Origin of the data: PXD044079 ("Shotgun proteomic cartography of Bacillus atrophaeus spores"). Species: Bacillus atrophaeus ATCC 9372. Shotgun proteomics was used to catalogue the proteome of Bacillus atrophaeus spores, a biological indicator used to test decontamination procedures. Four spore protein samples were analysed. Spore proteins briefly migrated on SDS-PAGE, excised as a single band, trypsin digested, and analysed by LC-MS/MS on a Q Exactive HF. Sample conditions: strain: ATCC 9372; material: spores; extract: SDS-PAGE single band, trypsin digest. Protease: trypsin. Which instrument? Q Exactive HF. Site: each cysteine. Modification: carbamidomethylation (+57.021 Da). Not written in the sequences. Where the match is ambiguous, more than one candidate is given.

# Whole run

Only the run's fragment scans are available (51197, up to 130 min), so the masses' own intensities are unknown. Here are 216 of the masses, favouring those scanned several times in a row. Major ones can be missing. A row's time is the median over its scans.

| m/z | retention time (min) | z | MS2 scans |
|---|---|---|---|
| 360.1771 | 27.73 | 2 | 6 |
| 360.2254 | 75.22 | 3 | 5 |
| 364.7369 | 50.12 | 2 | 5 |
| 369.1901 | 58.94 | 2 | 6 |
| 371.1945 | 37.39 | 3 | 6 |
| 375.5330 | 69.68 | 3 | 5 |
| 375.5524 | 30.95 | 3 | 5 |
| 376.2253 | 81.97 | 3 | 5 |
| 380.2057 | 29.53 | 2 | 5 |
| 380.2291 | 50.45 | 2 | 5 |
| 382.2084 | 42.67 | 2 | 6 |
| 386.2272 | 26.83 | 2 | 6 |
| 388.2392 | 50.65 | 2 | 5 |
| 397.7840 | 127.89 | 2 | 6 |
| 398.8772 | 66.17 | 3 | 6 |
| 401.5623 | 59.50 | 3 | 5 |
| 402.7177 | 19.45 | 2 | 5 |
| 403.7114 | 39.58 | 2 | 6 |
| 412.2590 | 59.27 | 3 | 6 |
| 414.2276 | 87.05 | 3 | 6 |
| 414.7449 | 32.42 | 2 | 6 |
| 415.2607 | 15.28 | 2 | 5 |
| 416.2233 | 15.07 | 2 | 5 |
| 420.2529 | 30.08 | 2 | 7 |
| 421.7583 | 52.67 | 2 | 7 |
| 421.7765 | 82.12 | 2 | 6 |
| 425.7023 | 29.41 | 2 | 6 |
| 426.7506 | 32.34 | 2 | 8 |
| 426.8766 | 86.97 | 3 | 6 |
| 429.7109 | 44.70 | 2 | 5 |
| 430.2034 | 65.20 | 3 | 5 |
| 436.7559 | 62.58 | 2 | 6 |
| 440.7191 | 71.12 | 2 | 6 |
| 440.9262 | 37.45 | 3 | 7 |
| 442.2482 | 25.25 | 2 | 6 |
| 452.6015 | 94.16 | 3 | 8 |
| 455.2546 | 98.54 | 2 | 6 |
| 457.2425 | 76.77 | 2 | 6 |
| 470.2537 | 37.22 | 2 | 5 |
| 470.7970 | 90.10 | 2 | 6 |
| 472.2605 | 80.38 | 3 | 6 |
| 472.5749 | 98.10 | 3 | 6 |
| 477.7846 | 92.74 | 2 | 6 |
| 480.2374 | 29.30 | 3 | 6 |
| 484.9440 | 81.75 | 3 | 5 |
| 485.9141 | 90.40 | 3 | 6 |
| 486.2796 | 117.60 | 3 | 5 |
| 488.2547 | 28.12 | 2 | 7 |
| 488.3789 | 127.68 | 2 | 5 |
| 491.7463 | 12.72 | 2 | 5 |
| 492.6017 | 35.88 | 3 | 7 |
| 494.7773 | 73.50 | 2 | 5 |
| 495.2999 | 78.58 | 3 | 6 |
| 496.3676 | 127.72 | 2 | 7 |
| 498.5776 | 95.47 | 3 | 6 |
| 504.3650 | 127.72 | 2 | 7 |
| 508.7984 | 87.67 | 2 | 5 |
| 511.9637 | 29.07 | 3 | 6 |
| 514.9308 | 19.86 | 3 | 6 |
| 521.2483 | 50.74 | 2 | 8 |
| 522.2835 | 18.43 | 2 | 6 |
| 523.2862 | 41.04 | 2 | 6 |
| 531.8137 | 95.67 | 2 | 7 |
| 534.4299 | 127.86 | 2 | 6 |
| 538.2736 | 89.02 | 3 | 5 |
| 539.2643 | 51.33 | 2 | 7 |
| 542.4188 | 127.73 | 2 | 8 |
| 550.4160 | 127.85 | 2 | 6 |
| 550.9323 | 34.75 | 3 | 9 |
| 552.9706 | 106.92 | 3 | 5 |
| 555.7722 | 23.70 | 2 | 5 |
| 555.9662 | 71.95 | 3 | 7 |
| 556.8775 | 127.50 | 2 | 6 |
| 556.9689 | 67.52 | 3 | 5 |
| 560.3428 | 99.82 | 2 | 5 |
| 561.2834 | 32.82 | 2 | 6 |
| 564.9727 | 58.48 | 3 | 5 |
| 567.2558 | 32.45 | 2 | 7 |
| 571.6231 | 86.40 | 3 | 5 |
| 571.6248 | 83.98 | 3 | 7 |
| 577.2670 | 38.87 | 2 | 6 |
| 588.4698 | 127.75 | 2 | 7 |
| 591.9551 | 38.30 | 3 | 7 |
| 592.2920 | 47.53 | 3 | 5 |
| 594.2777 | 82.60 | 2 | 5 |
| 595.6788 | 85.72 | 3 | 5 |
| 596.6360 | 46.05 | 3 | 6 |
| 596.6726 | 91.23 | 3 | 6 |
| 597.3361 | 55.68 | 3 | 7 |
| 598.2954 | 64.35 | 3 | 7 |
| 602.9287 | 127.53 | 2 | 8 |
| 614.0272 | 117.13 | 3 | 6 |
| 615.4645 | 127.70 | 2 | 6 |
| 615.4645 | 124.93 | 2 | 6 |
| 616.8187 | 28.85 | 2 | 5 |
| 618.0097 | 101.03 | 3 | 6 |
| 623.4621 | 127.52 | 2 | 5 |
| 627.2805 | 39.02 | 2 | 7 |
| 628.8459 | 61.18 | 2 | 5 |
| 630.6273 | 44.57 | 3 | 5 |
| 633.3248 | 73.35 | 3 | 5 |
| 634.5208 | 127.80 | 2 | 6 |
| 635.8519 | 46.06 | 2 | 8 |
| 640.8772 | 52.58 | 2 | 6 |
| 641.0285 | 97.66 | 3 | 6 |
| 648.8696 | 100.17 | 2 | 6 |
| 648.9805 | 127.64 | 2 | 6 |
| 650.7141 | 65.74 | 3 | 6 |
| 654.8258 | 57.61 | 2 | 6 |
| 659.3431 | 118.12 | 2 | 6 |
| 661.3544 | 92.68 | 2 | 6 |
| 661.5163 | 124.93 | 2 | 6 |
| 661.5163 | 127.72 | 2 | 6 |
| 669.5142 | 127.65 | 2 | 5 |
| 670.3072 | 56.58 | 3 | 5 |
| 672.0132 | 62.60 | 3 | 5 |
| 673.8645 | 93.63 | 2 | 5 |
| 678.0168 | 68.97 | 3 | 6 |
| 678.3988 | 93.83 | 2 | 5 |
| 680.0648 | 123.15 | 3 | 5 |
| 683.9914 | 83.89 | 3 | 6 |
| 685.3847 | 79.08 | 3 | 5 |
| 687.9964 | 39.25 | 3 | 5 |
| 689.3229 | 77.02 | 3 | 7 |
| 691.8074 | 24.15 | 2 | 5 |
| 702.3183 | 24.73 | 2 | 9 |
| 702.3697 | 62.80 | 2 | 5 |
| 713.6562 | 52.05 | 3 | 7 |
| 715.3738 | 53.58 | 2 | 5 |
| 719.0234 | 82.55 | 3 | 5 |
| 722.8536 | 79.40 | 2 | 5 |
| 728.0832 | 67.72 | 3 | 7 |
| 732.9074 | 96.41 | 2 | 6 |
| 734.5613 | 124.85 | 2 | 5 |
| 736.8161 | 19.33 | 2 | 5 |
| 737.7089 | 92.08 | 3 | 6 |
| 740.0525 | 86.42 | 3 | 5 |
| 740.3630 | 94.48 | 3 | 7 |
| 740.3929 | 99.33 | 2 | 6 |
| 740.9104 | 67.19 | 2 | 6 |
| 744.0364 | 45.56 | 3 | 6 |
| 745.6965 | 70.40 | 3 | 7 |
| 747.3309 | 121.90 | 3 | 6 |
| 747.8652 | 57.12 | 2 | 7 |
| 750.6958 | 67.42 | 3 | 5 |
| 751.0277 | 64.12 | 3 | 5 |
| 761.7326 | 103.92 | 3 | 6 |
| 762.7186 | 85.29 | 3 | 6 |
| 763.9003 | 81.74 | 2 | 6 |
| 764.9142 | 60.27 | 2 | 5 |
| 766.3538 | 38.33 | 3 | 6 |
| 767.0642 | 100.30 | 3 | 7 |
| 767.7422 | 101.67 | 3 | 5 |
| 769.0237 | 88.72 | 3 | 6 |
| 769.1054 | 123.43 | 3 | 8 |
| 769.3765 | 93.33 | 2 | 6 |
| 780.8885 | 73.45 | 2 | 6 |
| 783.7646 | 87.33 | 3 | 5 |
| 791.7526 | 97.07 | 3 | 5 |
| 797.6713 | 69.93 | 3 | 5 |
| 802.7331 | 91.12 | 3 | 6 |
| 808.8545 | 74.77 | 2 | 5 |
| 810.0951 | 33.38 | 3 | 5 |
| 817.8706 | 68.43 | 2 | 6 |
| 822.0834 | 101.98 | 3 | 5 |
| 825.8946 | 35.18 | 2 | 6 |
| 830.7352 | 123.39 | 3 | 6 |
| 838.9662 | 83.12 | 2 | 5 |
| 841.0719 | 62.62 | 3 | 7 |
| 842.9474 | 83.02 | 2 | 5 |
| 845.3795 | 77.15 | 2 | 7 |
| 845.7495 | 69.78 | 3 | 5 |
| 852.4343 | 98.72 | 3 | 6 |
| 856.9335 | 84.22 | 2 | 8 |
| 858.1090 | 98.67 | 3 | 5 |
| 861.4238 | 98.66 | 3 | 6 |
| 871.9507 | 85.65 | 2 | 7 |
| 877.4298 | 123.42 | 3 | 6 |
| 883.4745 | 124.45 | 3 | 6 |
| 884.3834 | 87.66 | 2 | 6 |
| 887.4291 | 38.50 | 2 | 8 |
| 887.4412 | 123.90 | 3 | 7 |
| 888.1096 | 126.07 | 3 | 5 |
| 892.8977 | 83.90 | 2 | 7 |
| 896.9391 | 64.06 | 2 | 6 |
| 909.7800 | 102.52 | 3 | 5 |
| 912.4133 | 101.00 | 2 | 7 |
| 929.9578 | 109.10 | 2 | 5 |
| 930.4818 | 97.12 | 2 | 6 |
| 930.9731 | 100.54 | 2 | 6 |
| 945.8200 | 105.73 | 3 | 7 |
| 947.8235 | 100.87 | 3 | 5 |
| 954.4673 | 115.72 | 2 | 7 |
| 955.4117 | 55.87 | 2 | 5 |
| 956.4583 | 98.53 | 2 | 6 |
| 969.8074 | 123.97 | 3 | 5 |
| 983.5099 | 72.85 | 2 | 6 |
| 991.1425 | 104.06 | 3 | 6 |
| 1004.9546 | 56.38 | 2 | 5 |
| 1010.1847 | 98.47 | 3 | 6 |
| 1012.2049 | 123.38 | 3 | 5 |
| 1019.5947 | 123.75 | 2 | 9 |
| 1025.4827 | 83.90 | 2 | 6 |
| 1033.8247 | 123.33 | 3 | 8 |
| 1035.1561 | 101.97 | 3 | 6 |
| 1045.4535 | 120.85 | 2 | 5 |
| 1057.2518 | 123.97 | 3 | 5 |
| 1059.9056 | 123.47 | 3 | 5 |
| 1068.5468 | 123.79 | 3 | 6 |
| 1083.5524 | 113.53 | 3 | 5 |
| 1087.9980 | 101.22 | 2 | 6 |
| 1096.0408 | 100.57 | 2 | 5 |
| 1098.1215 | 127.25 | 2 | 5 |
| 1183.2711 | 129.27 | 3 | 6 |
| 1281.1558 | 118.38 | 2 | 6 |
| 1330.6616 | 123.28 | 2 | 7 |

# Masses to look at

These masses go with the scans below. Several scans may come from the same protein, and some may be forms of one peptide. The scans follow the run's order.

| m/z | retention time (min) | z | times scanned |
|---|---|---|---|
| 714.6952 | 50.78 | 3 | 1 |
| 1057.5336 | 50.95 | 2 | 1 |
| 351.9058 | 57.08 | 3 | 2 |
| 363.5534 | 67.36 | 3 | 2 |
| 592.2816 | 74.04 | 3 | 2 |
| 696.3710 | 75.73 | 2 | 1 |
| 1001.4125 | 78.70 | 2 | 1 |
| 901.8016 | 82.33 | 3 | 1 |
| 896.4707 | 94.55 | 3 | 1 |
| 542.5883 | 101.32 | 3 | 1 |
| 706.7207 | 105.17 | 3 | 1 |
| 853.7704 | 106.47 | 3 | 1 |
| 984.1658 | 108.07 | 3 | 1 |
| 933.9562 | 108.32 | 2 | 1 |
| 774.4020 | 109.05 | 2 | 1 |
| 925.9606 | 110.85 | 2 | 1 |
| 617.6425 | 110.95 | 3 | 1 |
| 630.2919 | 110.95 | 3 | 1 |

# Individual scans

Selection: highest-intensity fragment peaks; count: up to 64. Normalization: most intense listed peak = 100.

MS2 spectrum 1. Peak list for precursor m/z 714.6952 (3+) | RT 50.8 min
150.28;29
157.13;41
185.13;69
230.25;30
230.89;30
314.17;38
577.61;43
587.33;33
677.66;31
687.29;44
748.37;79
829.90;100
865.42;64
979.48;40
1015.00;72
Peak labels:
748.37	y13++
829.90	y14++ +Y
865.42	y15++ +A
979.48	y17++ +EV
1015.00	y18++ +A
185.13	b2 +IA
314.17	b3 +E
157.13	a2
Candidates, best first:
1. IAEVAYHVNQDTDNIGARR (prob. 90%)

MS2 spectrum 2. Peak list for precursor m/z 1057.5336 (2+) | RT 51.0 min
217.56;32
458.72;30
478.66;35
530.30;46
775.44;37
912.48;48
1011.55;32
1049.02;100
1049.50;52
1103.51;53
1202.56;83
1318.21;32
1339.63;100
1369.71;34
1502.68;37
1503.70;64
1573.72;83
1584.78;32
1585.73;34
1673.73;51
Peak labels:
530.30	y5
1103.51	y10
1202.56	y11 +V
1339.63	y12 +H
1502.68	y13 +Y
1573.72	y14 +A
775.44	b7
912.48	b8 +H
1011.55	b9 +V
1584.78	b14
1049.02	parent-NH3++
1503.70	y13 isotope
Candidates, best first:
1. KIAEVAYHVNQDTDNIGAR (prob. 90%)

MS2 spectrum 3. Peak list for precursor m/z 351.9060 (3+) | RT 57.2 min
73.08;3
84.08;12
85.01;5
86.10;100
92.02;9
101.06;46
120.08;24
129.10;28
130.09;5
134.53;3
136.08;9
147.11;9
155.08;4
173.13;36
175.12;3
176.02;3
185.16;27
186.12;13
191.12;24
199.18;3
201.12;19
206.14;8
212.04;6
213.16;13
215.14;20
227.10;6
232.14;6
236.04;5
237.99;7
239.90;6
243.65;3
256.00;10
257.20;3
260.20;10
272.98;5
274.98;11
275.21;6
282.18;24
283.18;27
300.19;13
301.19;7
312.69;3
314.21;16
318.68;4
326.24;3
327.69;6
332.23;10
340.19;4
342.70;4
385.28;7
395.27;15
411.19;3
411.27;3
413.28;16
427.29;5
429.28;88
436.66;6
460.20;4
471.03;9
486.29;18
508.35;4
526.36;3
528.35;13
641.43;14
Peak labels:
147.11	y1 +K
275.21	y2 +K
332.23	y3 +G
429.28	y4 +P
215.14	y4++
528.35	y5 +V
641.43	y6 +L
213.16	b2 +IV
300.19	b3 +S
413.28	b4 +L
526.36	b5 +L
129.10	y1-H2O
130.09	y1-NH3
257.20	y2-H2O
411.27	y4-H2O
282.18	b3-H2O
395.27	b4-H2O
508.35	b5-H2O
185.16	a2
385.28	a4
155.08	PG internal
173.13	SL-CO internal
186.12	GK internal
201.12	SL internal
283.18	PGK internal
314.21	SLL internal
84.08	imm. K-NH3
86.10	imm. L/I
Candidates, best first:
1. IVSLLVPGKK (prob. 99%)

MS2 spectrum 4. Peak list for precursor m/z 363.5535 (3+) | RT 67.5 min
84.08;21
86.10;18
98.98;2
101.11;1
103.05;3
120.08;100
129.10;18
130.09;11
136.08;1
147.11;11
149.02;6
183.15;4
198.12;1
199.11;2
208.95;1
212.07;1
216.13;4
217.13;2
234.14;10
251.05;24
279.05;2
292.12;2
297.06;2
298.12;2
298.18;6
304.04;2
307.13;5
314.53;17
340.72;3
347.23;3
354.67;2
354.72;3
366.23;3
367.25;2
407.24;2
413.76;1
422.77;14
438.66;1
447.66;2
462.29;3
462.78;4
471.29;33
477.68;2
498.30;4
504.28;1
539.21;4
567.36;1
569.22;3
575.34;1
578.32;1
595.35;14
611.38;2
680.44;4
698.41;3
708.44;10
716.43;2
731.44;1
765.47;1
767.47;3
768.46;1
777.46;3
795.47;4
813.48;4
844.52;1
Peak labels:
147.11	y1 +K
234.14	y2 +S
347.23	y3 +L
575.34	y5 +VE
731.44	y6 +R
366.23	y6++
844.52	y7 +I
422.77	y7++
471.29	y8++ +P
314.53	y8+++
129.10	y1-H2O
130.09	y1-NH3
216.13	y2-H2O
413.76	y7-H2O++
462.29	y8-H2O++
462.78	y8-NH3++
217.13	a2
367.25	PIR internal
498.30	IRVE internal
595.35	PIRVE internal
708.44	PIRVEL internal
84.08	imm. K-NH3
86.10	imm. L/I
101.11	imm. K
120.08	imm. F
Candidates, best first:
1. FPIRVELSK (prob. 99%)

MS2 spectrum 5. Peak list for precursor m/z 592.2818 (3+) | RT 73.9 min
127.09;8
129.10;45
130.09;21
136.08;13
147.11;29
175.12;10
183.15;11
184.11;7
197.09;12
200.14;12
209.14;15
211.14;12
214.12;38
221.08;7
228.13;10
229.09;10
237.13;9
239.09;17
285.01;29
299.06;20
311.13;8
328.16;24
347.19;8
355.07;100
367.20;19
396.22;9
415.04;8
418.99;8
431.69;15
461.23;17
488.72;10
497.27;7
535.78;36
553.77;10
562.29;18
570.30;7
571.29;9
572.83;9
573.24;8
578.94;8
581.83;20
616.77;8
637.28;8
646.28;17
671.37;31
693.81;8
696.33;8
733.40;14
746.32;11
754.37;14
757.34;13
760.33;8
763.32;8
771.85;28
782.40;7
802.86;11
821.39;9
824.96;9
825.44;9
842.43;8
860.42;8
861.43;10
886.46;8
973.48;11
Peak labels: nothing assigned
Candidates, best first: no peptide assigned

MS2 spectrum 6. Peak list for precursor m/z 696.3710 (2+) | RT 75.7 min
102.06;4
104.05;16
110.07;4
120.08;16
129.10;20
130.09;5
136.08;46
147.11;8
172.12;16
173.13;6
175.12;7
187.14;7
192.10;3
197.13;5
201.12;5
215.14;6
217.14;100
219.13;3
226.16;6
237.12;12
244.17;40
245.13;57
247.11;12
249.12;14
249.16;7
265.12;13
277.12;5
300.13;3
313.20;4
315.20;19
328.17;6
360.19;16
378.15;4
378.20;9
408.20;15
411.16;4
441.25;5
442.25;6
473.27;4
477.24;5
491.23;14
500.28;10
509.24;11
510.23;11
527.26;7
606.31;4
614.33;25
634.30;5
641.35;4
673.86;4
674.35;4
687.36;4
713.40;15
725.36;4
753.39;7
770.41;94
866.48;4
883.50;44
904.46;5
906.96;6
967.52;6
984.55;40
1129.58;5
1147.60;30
Peak labels:
147.11	y1 +K
244.17	y2 +P
315.20	y3 +A
500.28	y5 +GQ
614.33	y6 +N
713.40	y7 +V
770.41	y8 +G
883.50	y9 +L
442.25	y9++
984.55	y10 +T
1147.60	y11 +Y
245.13	b2 +ML
408.20	b3 +Y
509.24	b4 +T
129.10	y1-H2O
130.09	y1-NH3
226.16	y2-H2O
753.39	y8-NH3
866.48	y9-NH3
967.52	y10-NH3
491.23	b4-H2O
217.14	a2
687.36	parent-H2O++
187.14	TL-CO internal
197.13	TL-H2O internal
215.14	TL internal
237.12	YT-CO internal
247.11	YT-H2O internal
265.12	YT internal
360.19	LYT-H2O internal
378.20	LYT internal
104.05	imm. M
136.08	imm. Y
Candidates, best first:
1. MLYTLGVNGQAPK (prob. 99%)

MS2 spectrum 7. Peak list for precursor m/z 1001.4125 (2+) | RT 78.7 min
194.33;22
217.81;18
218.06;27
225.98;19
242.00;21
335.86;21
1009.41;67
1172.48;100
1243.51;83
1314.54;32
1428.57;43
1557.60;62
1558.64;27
Peak labels:
1009.41	y8
1172.48	y9 +Y
1243.51	y10 +A
1314.54	y11 +A
1428.57	y12 +N
1557.60	y13 +E
218.06	b2 +GC
Candidates, best first:
1. GCNIENAAYSLCNCAER (prob. 90%)

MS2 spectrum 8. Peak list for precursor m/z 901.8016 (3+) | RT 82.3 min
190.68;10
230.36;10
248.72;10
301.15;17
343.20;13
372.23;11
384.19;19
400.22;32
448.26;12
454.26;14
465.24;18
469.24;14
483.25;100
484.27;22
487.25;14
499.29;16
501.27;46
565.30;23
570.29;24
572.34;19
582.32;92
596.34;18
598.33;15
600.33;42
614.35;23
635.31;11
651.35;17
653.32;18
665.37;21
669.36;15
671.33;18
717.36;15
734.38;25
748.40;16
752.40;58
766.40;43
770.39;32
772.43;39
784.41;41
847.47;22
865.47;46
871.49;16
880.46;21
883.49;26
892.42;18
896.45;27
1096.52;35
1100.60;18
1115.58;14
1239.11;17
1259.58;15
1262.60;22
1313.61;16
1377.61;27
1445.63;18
Peak labels:
772.43	y7
871.49	y8 +V
1115.58	y10 +DE
1262.60	y11 +M[Oxidation]
1377.61	y12 +D
343.20	b6++
1100.60	b10
598.33	b11-H2O++
880.46	parent-CH4SO+++
Candidates, best first:
1. KVLTNEEASKLIDM[Oxidation]DEVGQEAVLR (prob. 90%)

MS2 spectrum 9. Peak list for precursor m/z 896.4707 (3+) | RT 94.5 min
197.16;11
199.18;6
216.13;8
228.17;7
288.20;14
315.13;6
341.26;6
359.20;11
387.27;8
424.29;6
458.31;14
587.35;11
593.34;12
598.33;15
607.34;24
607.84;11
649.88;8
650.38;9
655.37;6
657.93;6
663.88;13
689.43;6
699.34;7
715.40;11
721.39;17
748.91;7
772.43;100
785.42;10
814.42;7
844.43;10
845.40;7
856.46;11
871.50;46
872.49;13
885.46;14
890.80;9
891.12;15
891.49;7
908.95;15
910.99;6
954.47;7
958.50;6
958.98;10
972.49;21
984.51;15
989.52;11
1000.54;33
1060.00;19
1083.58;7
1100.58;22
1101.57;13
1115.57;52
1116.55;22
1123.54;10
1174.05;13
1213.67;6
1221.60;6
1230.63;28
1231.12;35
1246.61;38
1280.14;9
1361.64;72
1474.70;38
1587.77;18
Against scan 8, the neutral mass is about 15.99 Da lighter. Recurring here: that scan's b10, y7, y8 and y10. Shifted by that mass: scan 8's y11 to 1246.61, y12 to 1361.64.
Peak labels:
288.20	y2 +LR
387.27	y3 +V
458.31	y4 +A
587.35	y5 +E
715.40	y6 +Q
772.43	y7 +G
871.50	y8 +V
1000.54	y9 +E
1115.57	y10 +D
1246.61	y11 +M
1361.64	y12 +D
1474.70	y13 +I
1587.77	y14 +L
1123.54	y20++
1174.05	y21++ +T
1230.63	y22++ +L
1280.14	y23++ +V
228.17	b2 +KV
341.26	b3 +L
814.42	b7
885.46	b8 +A
972.49	b9 +S
1100.58	b10 +K
1213.67	b11 +L
607.34	b11++
663.88	b12++ +I
721.39	b13++ +D
844.43	b15++ +MD
908.95	b16++ +E
958.50	b17++ +V
1221.60	y22-H2O++
424.29	b4-H2O
954.47	b9-H2O
1083.58	b10-NH3
598.33	b11-H2O++
655.37	b12-NH3++
890.80	parent-NH3+++
216.13	SK internal
315.13	GQE internal
Candidates, best first:
1. KVLTNEEASKLIDMDEVGQEAVLR (prob. 99%)

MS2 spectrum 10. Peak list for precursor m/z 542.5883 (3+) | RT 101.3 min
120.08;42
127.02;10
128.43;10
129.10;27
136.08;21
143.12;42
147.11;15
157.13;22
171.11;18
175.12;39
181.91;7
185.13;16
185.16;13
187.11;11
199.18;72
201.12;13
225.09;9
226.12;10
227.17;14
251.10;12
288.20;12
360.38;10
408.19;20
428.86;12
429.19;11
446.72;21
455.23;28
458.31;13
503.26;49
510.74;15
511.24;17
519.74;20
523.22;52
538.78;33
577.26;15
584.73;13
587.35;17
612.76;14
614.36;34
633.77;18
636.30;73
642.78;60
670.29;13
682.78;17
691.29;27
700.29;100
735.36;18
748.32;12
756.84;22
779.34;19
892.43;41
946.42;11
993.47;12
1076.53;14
Peak labels:
175.12	y1 +R
288.20	y2 +L
458.31	y4 +AV
455.23	y8++
519.74	y9++ +E
577.26	y10++ +D
642.78	y11++ +M
428.86	y11+++
700.29	y12++ +D
756.84	y13++ +I
227.17	b2 +LI
892.43	y8-NH3
446.72	y8-NH3++
510.74	y9-H2O++
511.24	y9-NH3++
633.77	y11-H2O++
691.29	y12-H2O++
748.32	y13-NH3++
199.18	a2
143.12	AV-CO internal
171.11	AV internal
Candidates, best first:
1. LIDMDEVGQEAVLR and a calcium ion in place of two protons (+37.947 Da), position not fixed by the fragments (prob. 90%)

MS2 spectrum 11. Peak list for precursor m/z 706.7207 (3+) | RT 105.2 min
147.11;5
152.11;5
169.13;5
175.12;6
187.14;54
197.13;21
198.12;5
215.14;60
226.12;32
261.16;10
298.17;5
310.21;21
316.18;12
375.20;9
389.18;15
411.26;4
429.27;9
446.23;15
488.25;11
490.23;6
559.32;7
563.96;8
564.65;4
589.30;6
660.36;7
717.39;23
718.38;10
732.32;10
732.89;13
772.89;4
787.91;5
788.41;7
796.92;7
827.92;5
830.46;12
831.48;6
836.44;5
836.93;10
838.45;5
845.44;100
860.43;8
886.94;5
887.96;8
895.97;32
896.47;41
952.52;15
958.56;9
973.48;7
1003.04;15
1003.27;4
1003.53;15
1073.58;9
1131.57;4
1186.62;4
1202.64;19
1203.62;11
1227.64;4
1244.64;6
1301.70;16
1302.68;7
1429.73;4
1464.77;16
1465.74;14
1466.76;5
Peak labels:
147.11	y1 +K
261.16	y2 +N
375.20	y3 +N
446.23	y4 +A
559.32	y5 +I
660.36	y6 +T
717.39	y7 +G
830.46	y8 +L
958.56	y9 +K
1202.64	y11 +ED
1301.70	y12 +V
1464.77	y13 +Y
732.89	y13++
796.92	y14++ +Q
845.44	y15++ +P
895.97	y16++ +T
952.52	y17++ +I
1003.04	y18++ +T
215.14	b2 +IT
429.27	b4 +IT
787.91	y14-H2O++
788.41	y14-NH3++
836.44	y15-H2O++
836.93	y15-NH3++
197.13	b2-H2O
310.21	b3-H2O
411.26	b4-H2O
187.14	a2
198.12	PQ-CO internal
226.12	PQ internal
298.17	TIT-H2O internal
316.18	TIT internal
389.18	PQY internal
488.25	PQYV internal
490.23	TPQY internal
732.32	PQYVED internal
896.47	y16++ isotope
Candidates, best first:
1. ITITPQYVEDKLGTIANNK (prob. 99%)

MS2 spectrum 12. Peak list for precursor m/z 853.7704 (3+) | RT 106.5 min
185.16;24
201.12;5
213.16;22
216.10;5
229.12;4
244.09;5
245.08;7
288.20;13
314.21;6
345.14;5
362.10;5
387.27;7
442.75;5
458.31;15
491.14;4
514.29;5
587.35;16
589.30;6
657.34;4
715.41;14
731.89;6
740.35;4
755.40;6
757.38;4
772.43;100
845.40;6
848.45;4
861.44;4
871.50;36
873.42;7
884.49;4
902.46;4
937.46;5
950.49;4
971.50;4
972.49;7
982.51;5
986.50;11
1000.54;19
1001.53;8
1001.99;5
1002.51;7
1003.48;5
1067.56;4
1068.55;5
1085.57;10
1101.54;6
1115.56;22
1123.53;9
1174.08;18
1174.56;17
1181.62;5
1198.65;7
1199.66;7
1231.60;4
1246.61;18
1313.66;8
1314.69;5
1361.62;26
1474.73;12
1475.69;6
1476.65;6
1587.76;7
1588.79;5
Against scan 9, this peptide measures about 128.10 Da lighter. The peaks in common include scan 9's y8, y9, y10, y11, y12, y13, y20++ and y21++. Moved by the same mass, divided by the ion's charge: scan 9's b3 to 213.16 (b2 here), b10 to 972.49 (b9 here), b11 to 1085.57 (b10 here), b13++ to 657.34 (b12++ here).
Peak labels:
288.20	y2 +LR
387.27	y3 +V
458.31	y4 +A
587.35	y5 +E
715.41	y6 +Q
772.43	y7 +G
871.50	y8 +V
1000.54	y9 +E
1115.56	y10 +D
1246.61	y11 +M
1361.62	y12 +D
1474.73	y13 +I
1001.99	y18++
1123.53	y20++ +NE
1174.08	y21++ +T
213.16	b2 +VL
314.21	b3 +T
757.38	b7
972.49	b9 +SK
1085.57	b10 +L
1198.65	b11 +I
657.34	b12++ +D
755.40	y7-NH3
740.35	b7-NH3
1067.56	b10-H2O
1068.55	b10-NH3
185.16	a2
201.12	ID-CO internal
216.10	TN internal
229.12	ID internal
244.09	NE internal
245.08	DE internal
345.14	TNE internal
362.10	DMD internal
491.14	DMDE internal
Candidates, best first:
1. VLTNEEASKLIDMDEVGQEAVLR (prob. 99%)

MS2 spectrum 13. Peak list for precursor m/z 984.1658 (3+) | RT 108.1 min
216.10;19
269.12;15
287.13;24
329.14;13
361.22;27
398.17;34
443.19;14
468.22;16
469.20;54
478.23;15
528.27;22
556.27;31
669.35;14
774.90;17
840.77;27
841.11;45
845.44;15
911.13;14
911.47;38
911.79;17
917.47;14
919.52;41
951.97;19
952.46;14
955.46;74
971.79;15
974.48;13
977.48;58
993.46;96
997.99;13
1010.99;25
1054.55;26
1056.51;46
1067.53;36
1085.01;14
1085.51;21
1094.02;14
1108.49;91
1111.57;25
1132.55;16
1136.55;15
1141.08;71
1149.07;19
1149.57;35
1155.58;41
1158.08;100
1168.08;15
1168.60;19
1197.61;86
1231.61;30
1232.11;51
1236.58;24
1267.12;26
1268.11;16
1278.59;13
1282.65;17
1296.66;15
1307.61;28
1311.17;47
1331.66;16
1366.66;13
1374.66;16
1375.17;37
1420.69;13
Peak labels:
361.22	y3 +VSR
993.46	y11
1108.49	y12 +N[Deamidated]
1236.58	y13 +K
1307.61	y14 +A
1420.69	y15 +I
774.90	y16++ +K
1010.99	y20++
1067.53	y21++ +I
1141.08	y22++ +F
1197.61	y23++ +I
1282.65	y25++ +GI
1311.17	y26++ +G
329.14	b3 +AEQ
443.19	b5 +GG
556.27	b6 +I
669.35	b7 +I
1132.55	y22-NH3++
1155.58	b11-H2O
528.27	a6
216.10	GAS internal
Candidates, best first:
1. AEQGGIIFIDEIDKIAKN[Deamidated]GGASSSADVSR as its M+1 isotope (prob. 80%)

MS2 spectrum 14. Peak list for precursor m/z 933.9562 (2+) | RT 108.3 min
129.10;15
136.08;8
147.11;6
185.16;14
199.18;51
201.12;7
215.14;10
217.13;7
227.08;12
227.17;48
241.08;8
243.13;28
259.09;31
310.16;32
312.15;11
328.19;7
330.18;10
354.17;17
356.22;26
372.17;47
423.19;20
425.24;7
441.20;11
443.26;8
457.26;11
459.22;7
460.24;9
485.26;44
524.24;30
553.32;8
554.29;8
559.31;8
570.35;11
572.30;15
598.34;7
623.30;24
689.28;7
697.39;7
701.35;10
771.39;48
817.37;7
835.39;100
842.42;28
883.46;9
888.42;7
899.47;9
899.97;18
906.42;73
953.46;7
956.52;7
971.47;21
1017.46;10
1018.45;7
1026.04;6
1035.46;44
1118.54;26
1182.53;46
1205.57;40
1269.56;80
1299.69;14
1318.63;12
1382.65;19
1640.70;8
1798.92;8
Peak labels:
147.11	y1 +K
423.19	y3 +M[Oxidation]E
524.24	y4 +T
623.30	y5 +V
835.39	y7 +PD
906.42	y8 +A
1035.46	y9 +E
1182.53	y10 +F
1269.56	y11 +S
1382.65	y12 +L
227.17	b2 +LL
356.22	b3 +E
485.26	b4 +E
598.34	b5 +L
129.10	y1-H2O
460.24	y4-CH4SO
771.39	y7-CH4SO
817.37	y7-H2O
842.42	y8-CH4SO
971.47	y9-CH4SO
1017.46	y9-H2O
1118.54	y10-CH4SO
1205.57	y11-CH4SO
199.18	a2
457.26	a4
570.35	a5
201.12	LS internal
215.14	LE-CO internal
241.08	EE-H2O internal
243.13	LE internal
259.09	EE internal
312.15	PDV internal
354.17	LEE-H2O internal
372.17	LEE internal
689.28	PDVTM[Oxidation]E internal
Candidates, best first:
1. LLEELSFEAPDVTM[Oxidation]EK (prob. 99%)

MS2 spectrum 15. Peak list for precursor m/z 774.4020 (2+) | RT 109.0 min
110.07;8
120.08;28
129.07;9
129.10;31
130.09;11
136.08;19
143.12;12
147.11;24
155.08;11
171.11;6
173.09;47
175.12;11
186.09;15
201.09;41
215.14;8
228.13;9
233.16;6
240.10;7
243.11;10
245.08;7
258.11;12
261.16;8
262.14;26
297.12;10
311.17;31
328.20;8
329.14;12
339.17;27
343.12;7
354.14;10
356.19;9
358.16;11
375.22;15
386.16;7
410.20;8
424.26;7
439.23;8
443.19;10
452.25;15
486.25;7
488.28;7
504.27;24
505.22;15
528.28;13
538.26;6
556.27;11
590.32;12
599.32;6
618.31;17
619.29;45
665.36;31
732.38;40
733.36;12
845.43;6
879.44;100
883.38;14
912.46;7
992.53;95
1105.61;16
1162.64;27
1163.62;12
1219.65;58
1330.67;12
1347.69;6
Peak labels:
147.11	y1 +K
262.14	y2 +D
375.22	y3 +I
504.27	y4 +E
619.29	y5 +D
732.38	y6 +I
879.44	y7 +F
992.53	y8 +I
1105.61	y9 +I
1162.64	y10 +G
1219.65	y11 +G
201.09	b2 +AE
329.14	b3 +Q
386.16	b4 +G
443.19	b5 +G
556.27	b6 +I
129.10	y1-H2O
130.09	y1-NH3
486.25	y4-H2O
665.36	y12-H2O++
538.26	b6-H2O
173.09	a2
528.28	a6
143.12	GI-CO internal
171.11	GI internal
186.09	QG internal
228.13	GGI internal
233.16	IF-CO internal
240.10	EQ-H2O internal
243.11	QGG internal
245.08	DE internal
258.11	EQ internal
261.16	IF internal
356.19	QGGI internal
358.16	IDE internal
120.08	imm. F
Candidates, best first:
1. AEQGGIIFIDEIDK (prob. 99%)

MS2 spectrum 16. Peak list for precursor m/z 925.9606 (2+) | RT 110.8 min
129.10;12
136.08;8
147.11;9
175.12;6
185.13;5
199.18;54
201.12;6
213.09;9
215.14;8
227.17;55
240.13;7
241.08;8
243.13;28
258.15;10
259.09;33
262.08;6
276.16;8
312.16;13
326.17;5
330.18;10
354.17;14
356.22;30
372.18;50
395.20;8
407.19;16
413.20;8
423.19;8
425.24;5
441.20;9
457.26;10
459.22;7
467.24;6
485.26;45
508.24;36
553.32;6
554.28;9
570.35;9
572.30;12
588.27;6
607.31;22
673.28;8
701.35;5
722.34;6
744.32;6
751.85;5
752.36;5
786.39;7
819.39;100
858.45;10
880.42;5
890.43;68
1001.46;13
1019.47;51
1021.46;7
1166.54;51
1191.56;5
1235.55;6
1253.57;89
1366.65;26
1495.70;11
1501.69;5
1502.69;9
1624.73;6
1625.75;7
Against scan 14, the neutral mass is about 15.99 Da lighter. Recurring here: that scan's b2, b3, b4 and y1. Moved by the same mass: that scan's y3 to 407.19, y4 to 508.24, y5 to 607.31, y7 to 819.39, y8 to 890.43.
Peak labels:
147.11	y1 +K
276.16	y2 +E
407.19	y3 +M
508.24	y4 +T
607.31	y5 +V
722.34	y6 +D
819.39	y7 +P
890.43	y8 +A
1019.47	y9 +E
1166.54	y10 +F
1253.57	y11 +S
1366.65	y12 +L
1495.70	y13 +E
1624.73	y14 +E
227.17	b2 +LL
356.22	b3 +E
485.26	b4 +E
129.10	y1-H2O
258.15	y2-H2O
1001.46	y9-H2O
467.24	b4-H2O
199.18	a2
457.26	a4
201.12	LS internal
213.09	PD internal
215.14	LE-CO internal
241.08	EE-H2O internal
243.13	LE internal
259.09	EE internal
312.16	PDV internal
354.17	LEE-H2O internal
372.18	LEE internal
673.28	PDVTME internal
Candidates, best first:
1. LLEELSFEAPDVTMEK (prob. 99%)

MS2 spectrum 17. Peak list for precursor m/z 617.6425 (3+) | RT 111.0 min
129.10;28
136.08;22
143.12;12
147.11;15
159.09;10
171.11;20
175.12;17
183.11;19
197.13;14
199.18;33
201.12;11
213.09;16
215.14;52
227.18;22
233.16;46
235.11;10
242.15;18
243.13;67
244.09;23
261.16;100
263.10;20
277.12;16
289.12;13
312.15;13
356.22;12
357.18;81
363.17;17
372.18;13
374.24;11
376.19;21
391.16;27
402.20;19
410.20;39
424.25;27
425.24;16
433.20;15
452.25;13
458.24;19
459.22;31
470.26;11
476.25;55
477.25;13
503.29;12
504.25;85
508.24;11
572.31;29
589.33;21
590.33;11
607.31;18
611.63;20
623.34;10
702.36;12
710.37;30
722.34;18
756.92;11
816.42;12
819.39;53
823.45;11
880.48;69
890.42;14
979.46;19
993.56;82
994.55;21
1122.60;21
Same neutral mass as scan 16, in a different charge state and at about the same time. The peaks in common include scan 16's b2, b3, y1, y4, y5, y6, y7 and y8.
Peak labels:
147.11	y1 +K
508.24	y4 +TME
607.31	y5 +V
722.34	y6 +D
819.39	y7 +P
410.20	y7++
890.42	y8 +A
227.18	b2 +LL
356.22	b3 +E
129.10	y1-H2O
199.18	a2
611.63	parent-H2O+++
Candidates, best first:
1. LLEELSFEAPDVTMEK (prob. 99%)

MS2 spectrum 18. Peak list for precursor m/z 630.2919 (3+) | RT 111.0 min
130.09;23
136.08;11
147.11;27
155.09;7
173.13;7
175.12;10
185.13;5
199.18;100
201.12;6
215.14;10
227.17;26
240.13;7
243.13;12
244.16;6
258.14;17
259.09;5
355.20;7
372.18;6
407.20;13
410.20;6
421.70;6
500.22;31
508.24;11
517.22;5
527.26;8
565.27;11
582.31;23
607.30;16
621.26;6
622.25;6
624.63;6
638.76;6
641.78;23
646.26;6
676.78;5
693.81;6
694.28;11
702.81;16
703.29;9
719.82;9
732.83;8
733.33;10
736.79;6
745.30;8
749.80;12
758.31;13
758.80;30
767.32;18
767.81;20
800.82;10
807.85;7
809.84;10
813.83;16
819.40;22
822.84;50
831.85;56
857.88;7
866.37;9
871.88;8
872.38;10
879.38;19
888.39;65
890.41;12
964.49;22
Compared with scan 16, the neutral mass is about 37.95 Da heavier. Recurring here: that scan's b2, y1, y3, y4, y5 and y7.
Peak labels:
147.11	y1 +K
407.20	y3 +ME
508.24	y4 +T
607.30	y5 +V
819.40	y7 +PD
410.20	y7++
646.26	y11++
702.81	y12++ +L
767.32	y13++ +E
831.85	y14++ +E
888.39	y15++ +L
227.17	b2 +LL
130.09	y1-NH3
258.14	y2-H2O
693.81	y12-H2O++
694.28	y12-NH3++
758.31	y13-H2O++
758.80	y13-NH3++
822.84	y14-H2O++
879.38	y15-H2O++
199.18	a2
173.13	LS-CO internal
201.12	LS internal
215.14	LE-CO internal
243.13	LE internal
259.09	EE internal
372.18	LEE internal
Candidates, best first:
1. LLEELSFEAPDVTMEK, carrying a calcium ion in place of two protons (+37.947 Da) at an undetermined site (prob. 90%)

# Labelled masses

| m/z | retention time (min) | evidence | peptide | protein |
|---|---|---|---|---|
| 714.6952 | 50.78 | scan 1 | IAEVAYHVNQDTDNIGARR | hslU |
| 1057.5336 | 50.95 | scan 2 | KIAEVAYHVNQDTDNIGAR | hslU |
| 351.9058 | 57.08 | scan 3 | IVSLLVPGKK | hslU |
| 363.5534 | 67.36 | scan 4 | FPIRVELSK | hslU |
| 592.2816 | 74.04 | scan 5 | no label | - |
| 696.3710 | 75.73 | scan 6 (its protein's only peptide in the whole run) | MLYTLGVNGQAPK | Amino acid permease (A0ABN3ZLS8) (rests on one peptide) |
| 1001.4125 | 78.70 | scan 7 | GCNIENAAYSLCNCAER | Cytidine deaminase (A0ABM5LZ42) |
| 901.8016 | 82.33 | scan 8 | KVLTNEEASKLIDM[Oxidation]DEVGQEAVLR | hslU |
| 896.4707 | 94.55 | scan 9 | KVLTNEEASKLIDMDEVGQEAVLR | hslU |
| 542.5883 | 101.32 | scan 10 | LIDMDEVGQEAVLR, carrying a calcium ion in place of two protons (+37.947 Da) at an undetermined site | hslU |
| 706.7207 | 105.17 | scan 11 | ITITPQYVEDKLGTIANNK | hslU |
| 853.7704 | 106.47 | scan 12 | VLTNEEASKLIDMDEVGQEAVLR | hslU |
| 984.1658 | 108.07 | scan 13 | AEQGGIIFIDEIDKIAKN[Deamidated]GGASSSADVSR as its M+1 isotope (uncertain) | hslU, if the peptide is right |
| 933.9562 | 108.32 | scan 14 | LLEELSFEAPDVTM[Oxidation]EK | hslU |
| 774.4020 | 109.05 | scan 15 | AEQGGIIFIDEIDK | hslU |
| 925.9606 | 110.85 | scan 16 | LLEELSFEAPDVTMEK | hslU |
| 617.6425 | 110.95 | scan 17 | LLEELSFEAPDVTMEK | hslU |
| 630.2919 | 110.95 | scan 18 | LLEELSFEAPDVTMEK plus a calcium ion in place of two protons (+37.947 Da), site not determined | hslU |

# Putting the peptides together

- Scans 1, 2, 3, 4, 8, 9, 10, 11, 12, 14, 15, 16, 17 and 18: 10 peptides of ATP-dependent protease ATPase subunit HslU (hslU, A0ABM5LW89). These scans cover residues 133-142, 246-283, 350-358, 399-418 and 426-460 of its 467 residues. Scan 13 may belong here too.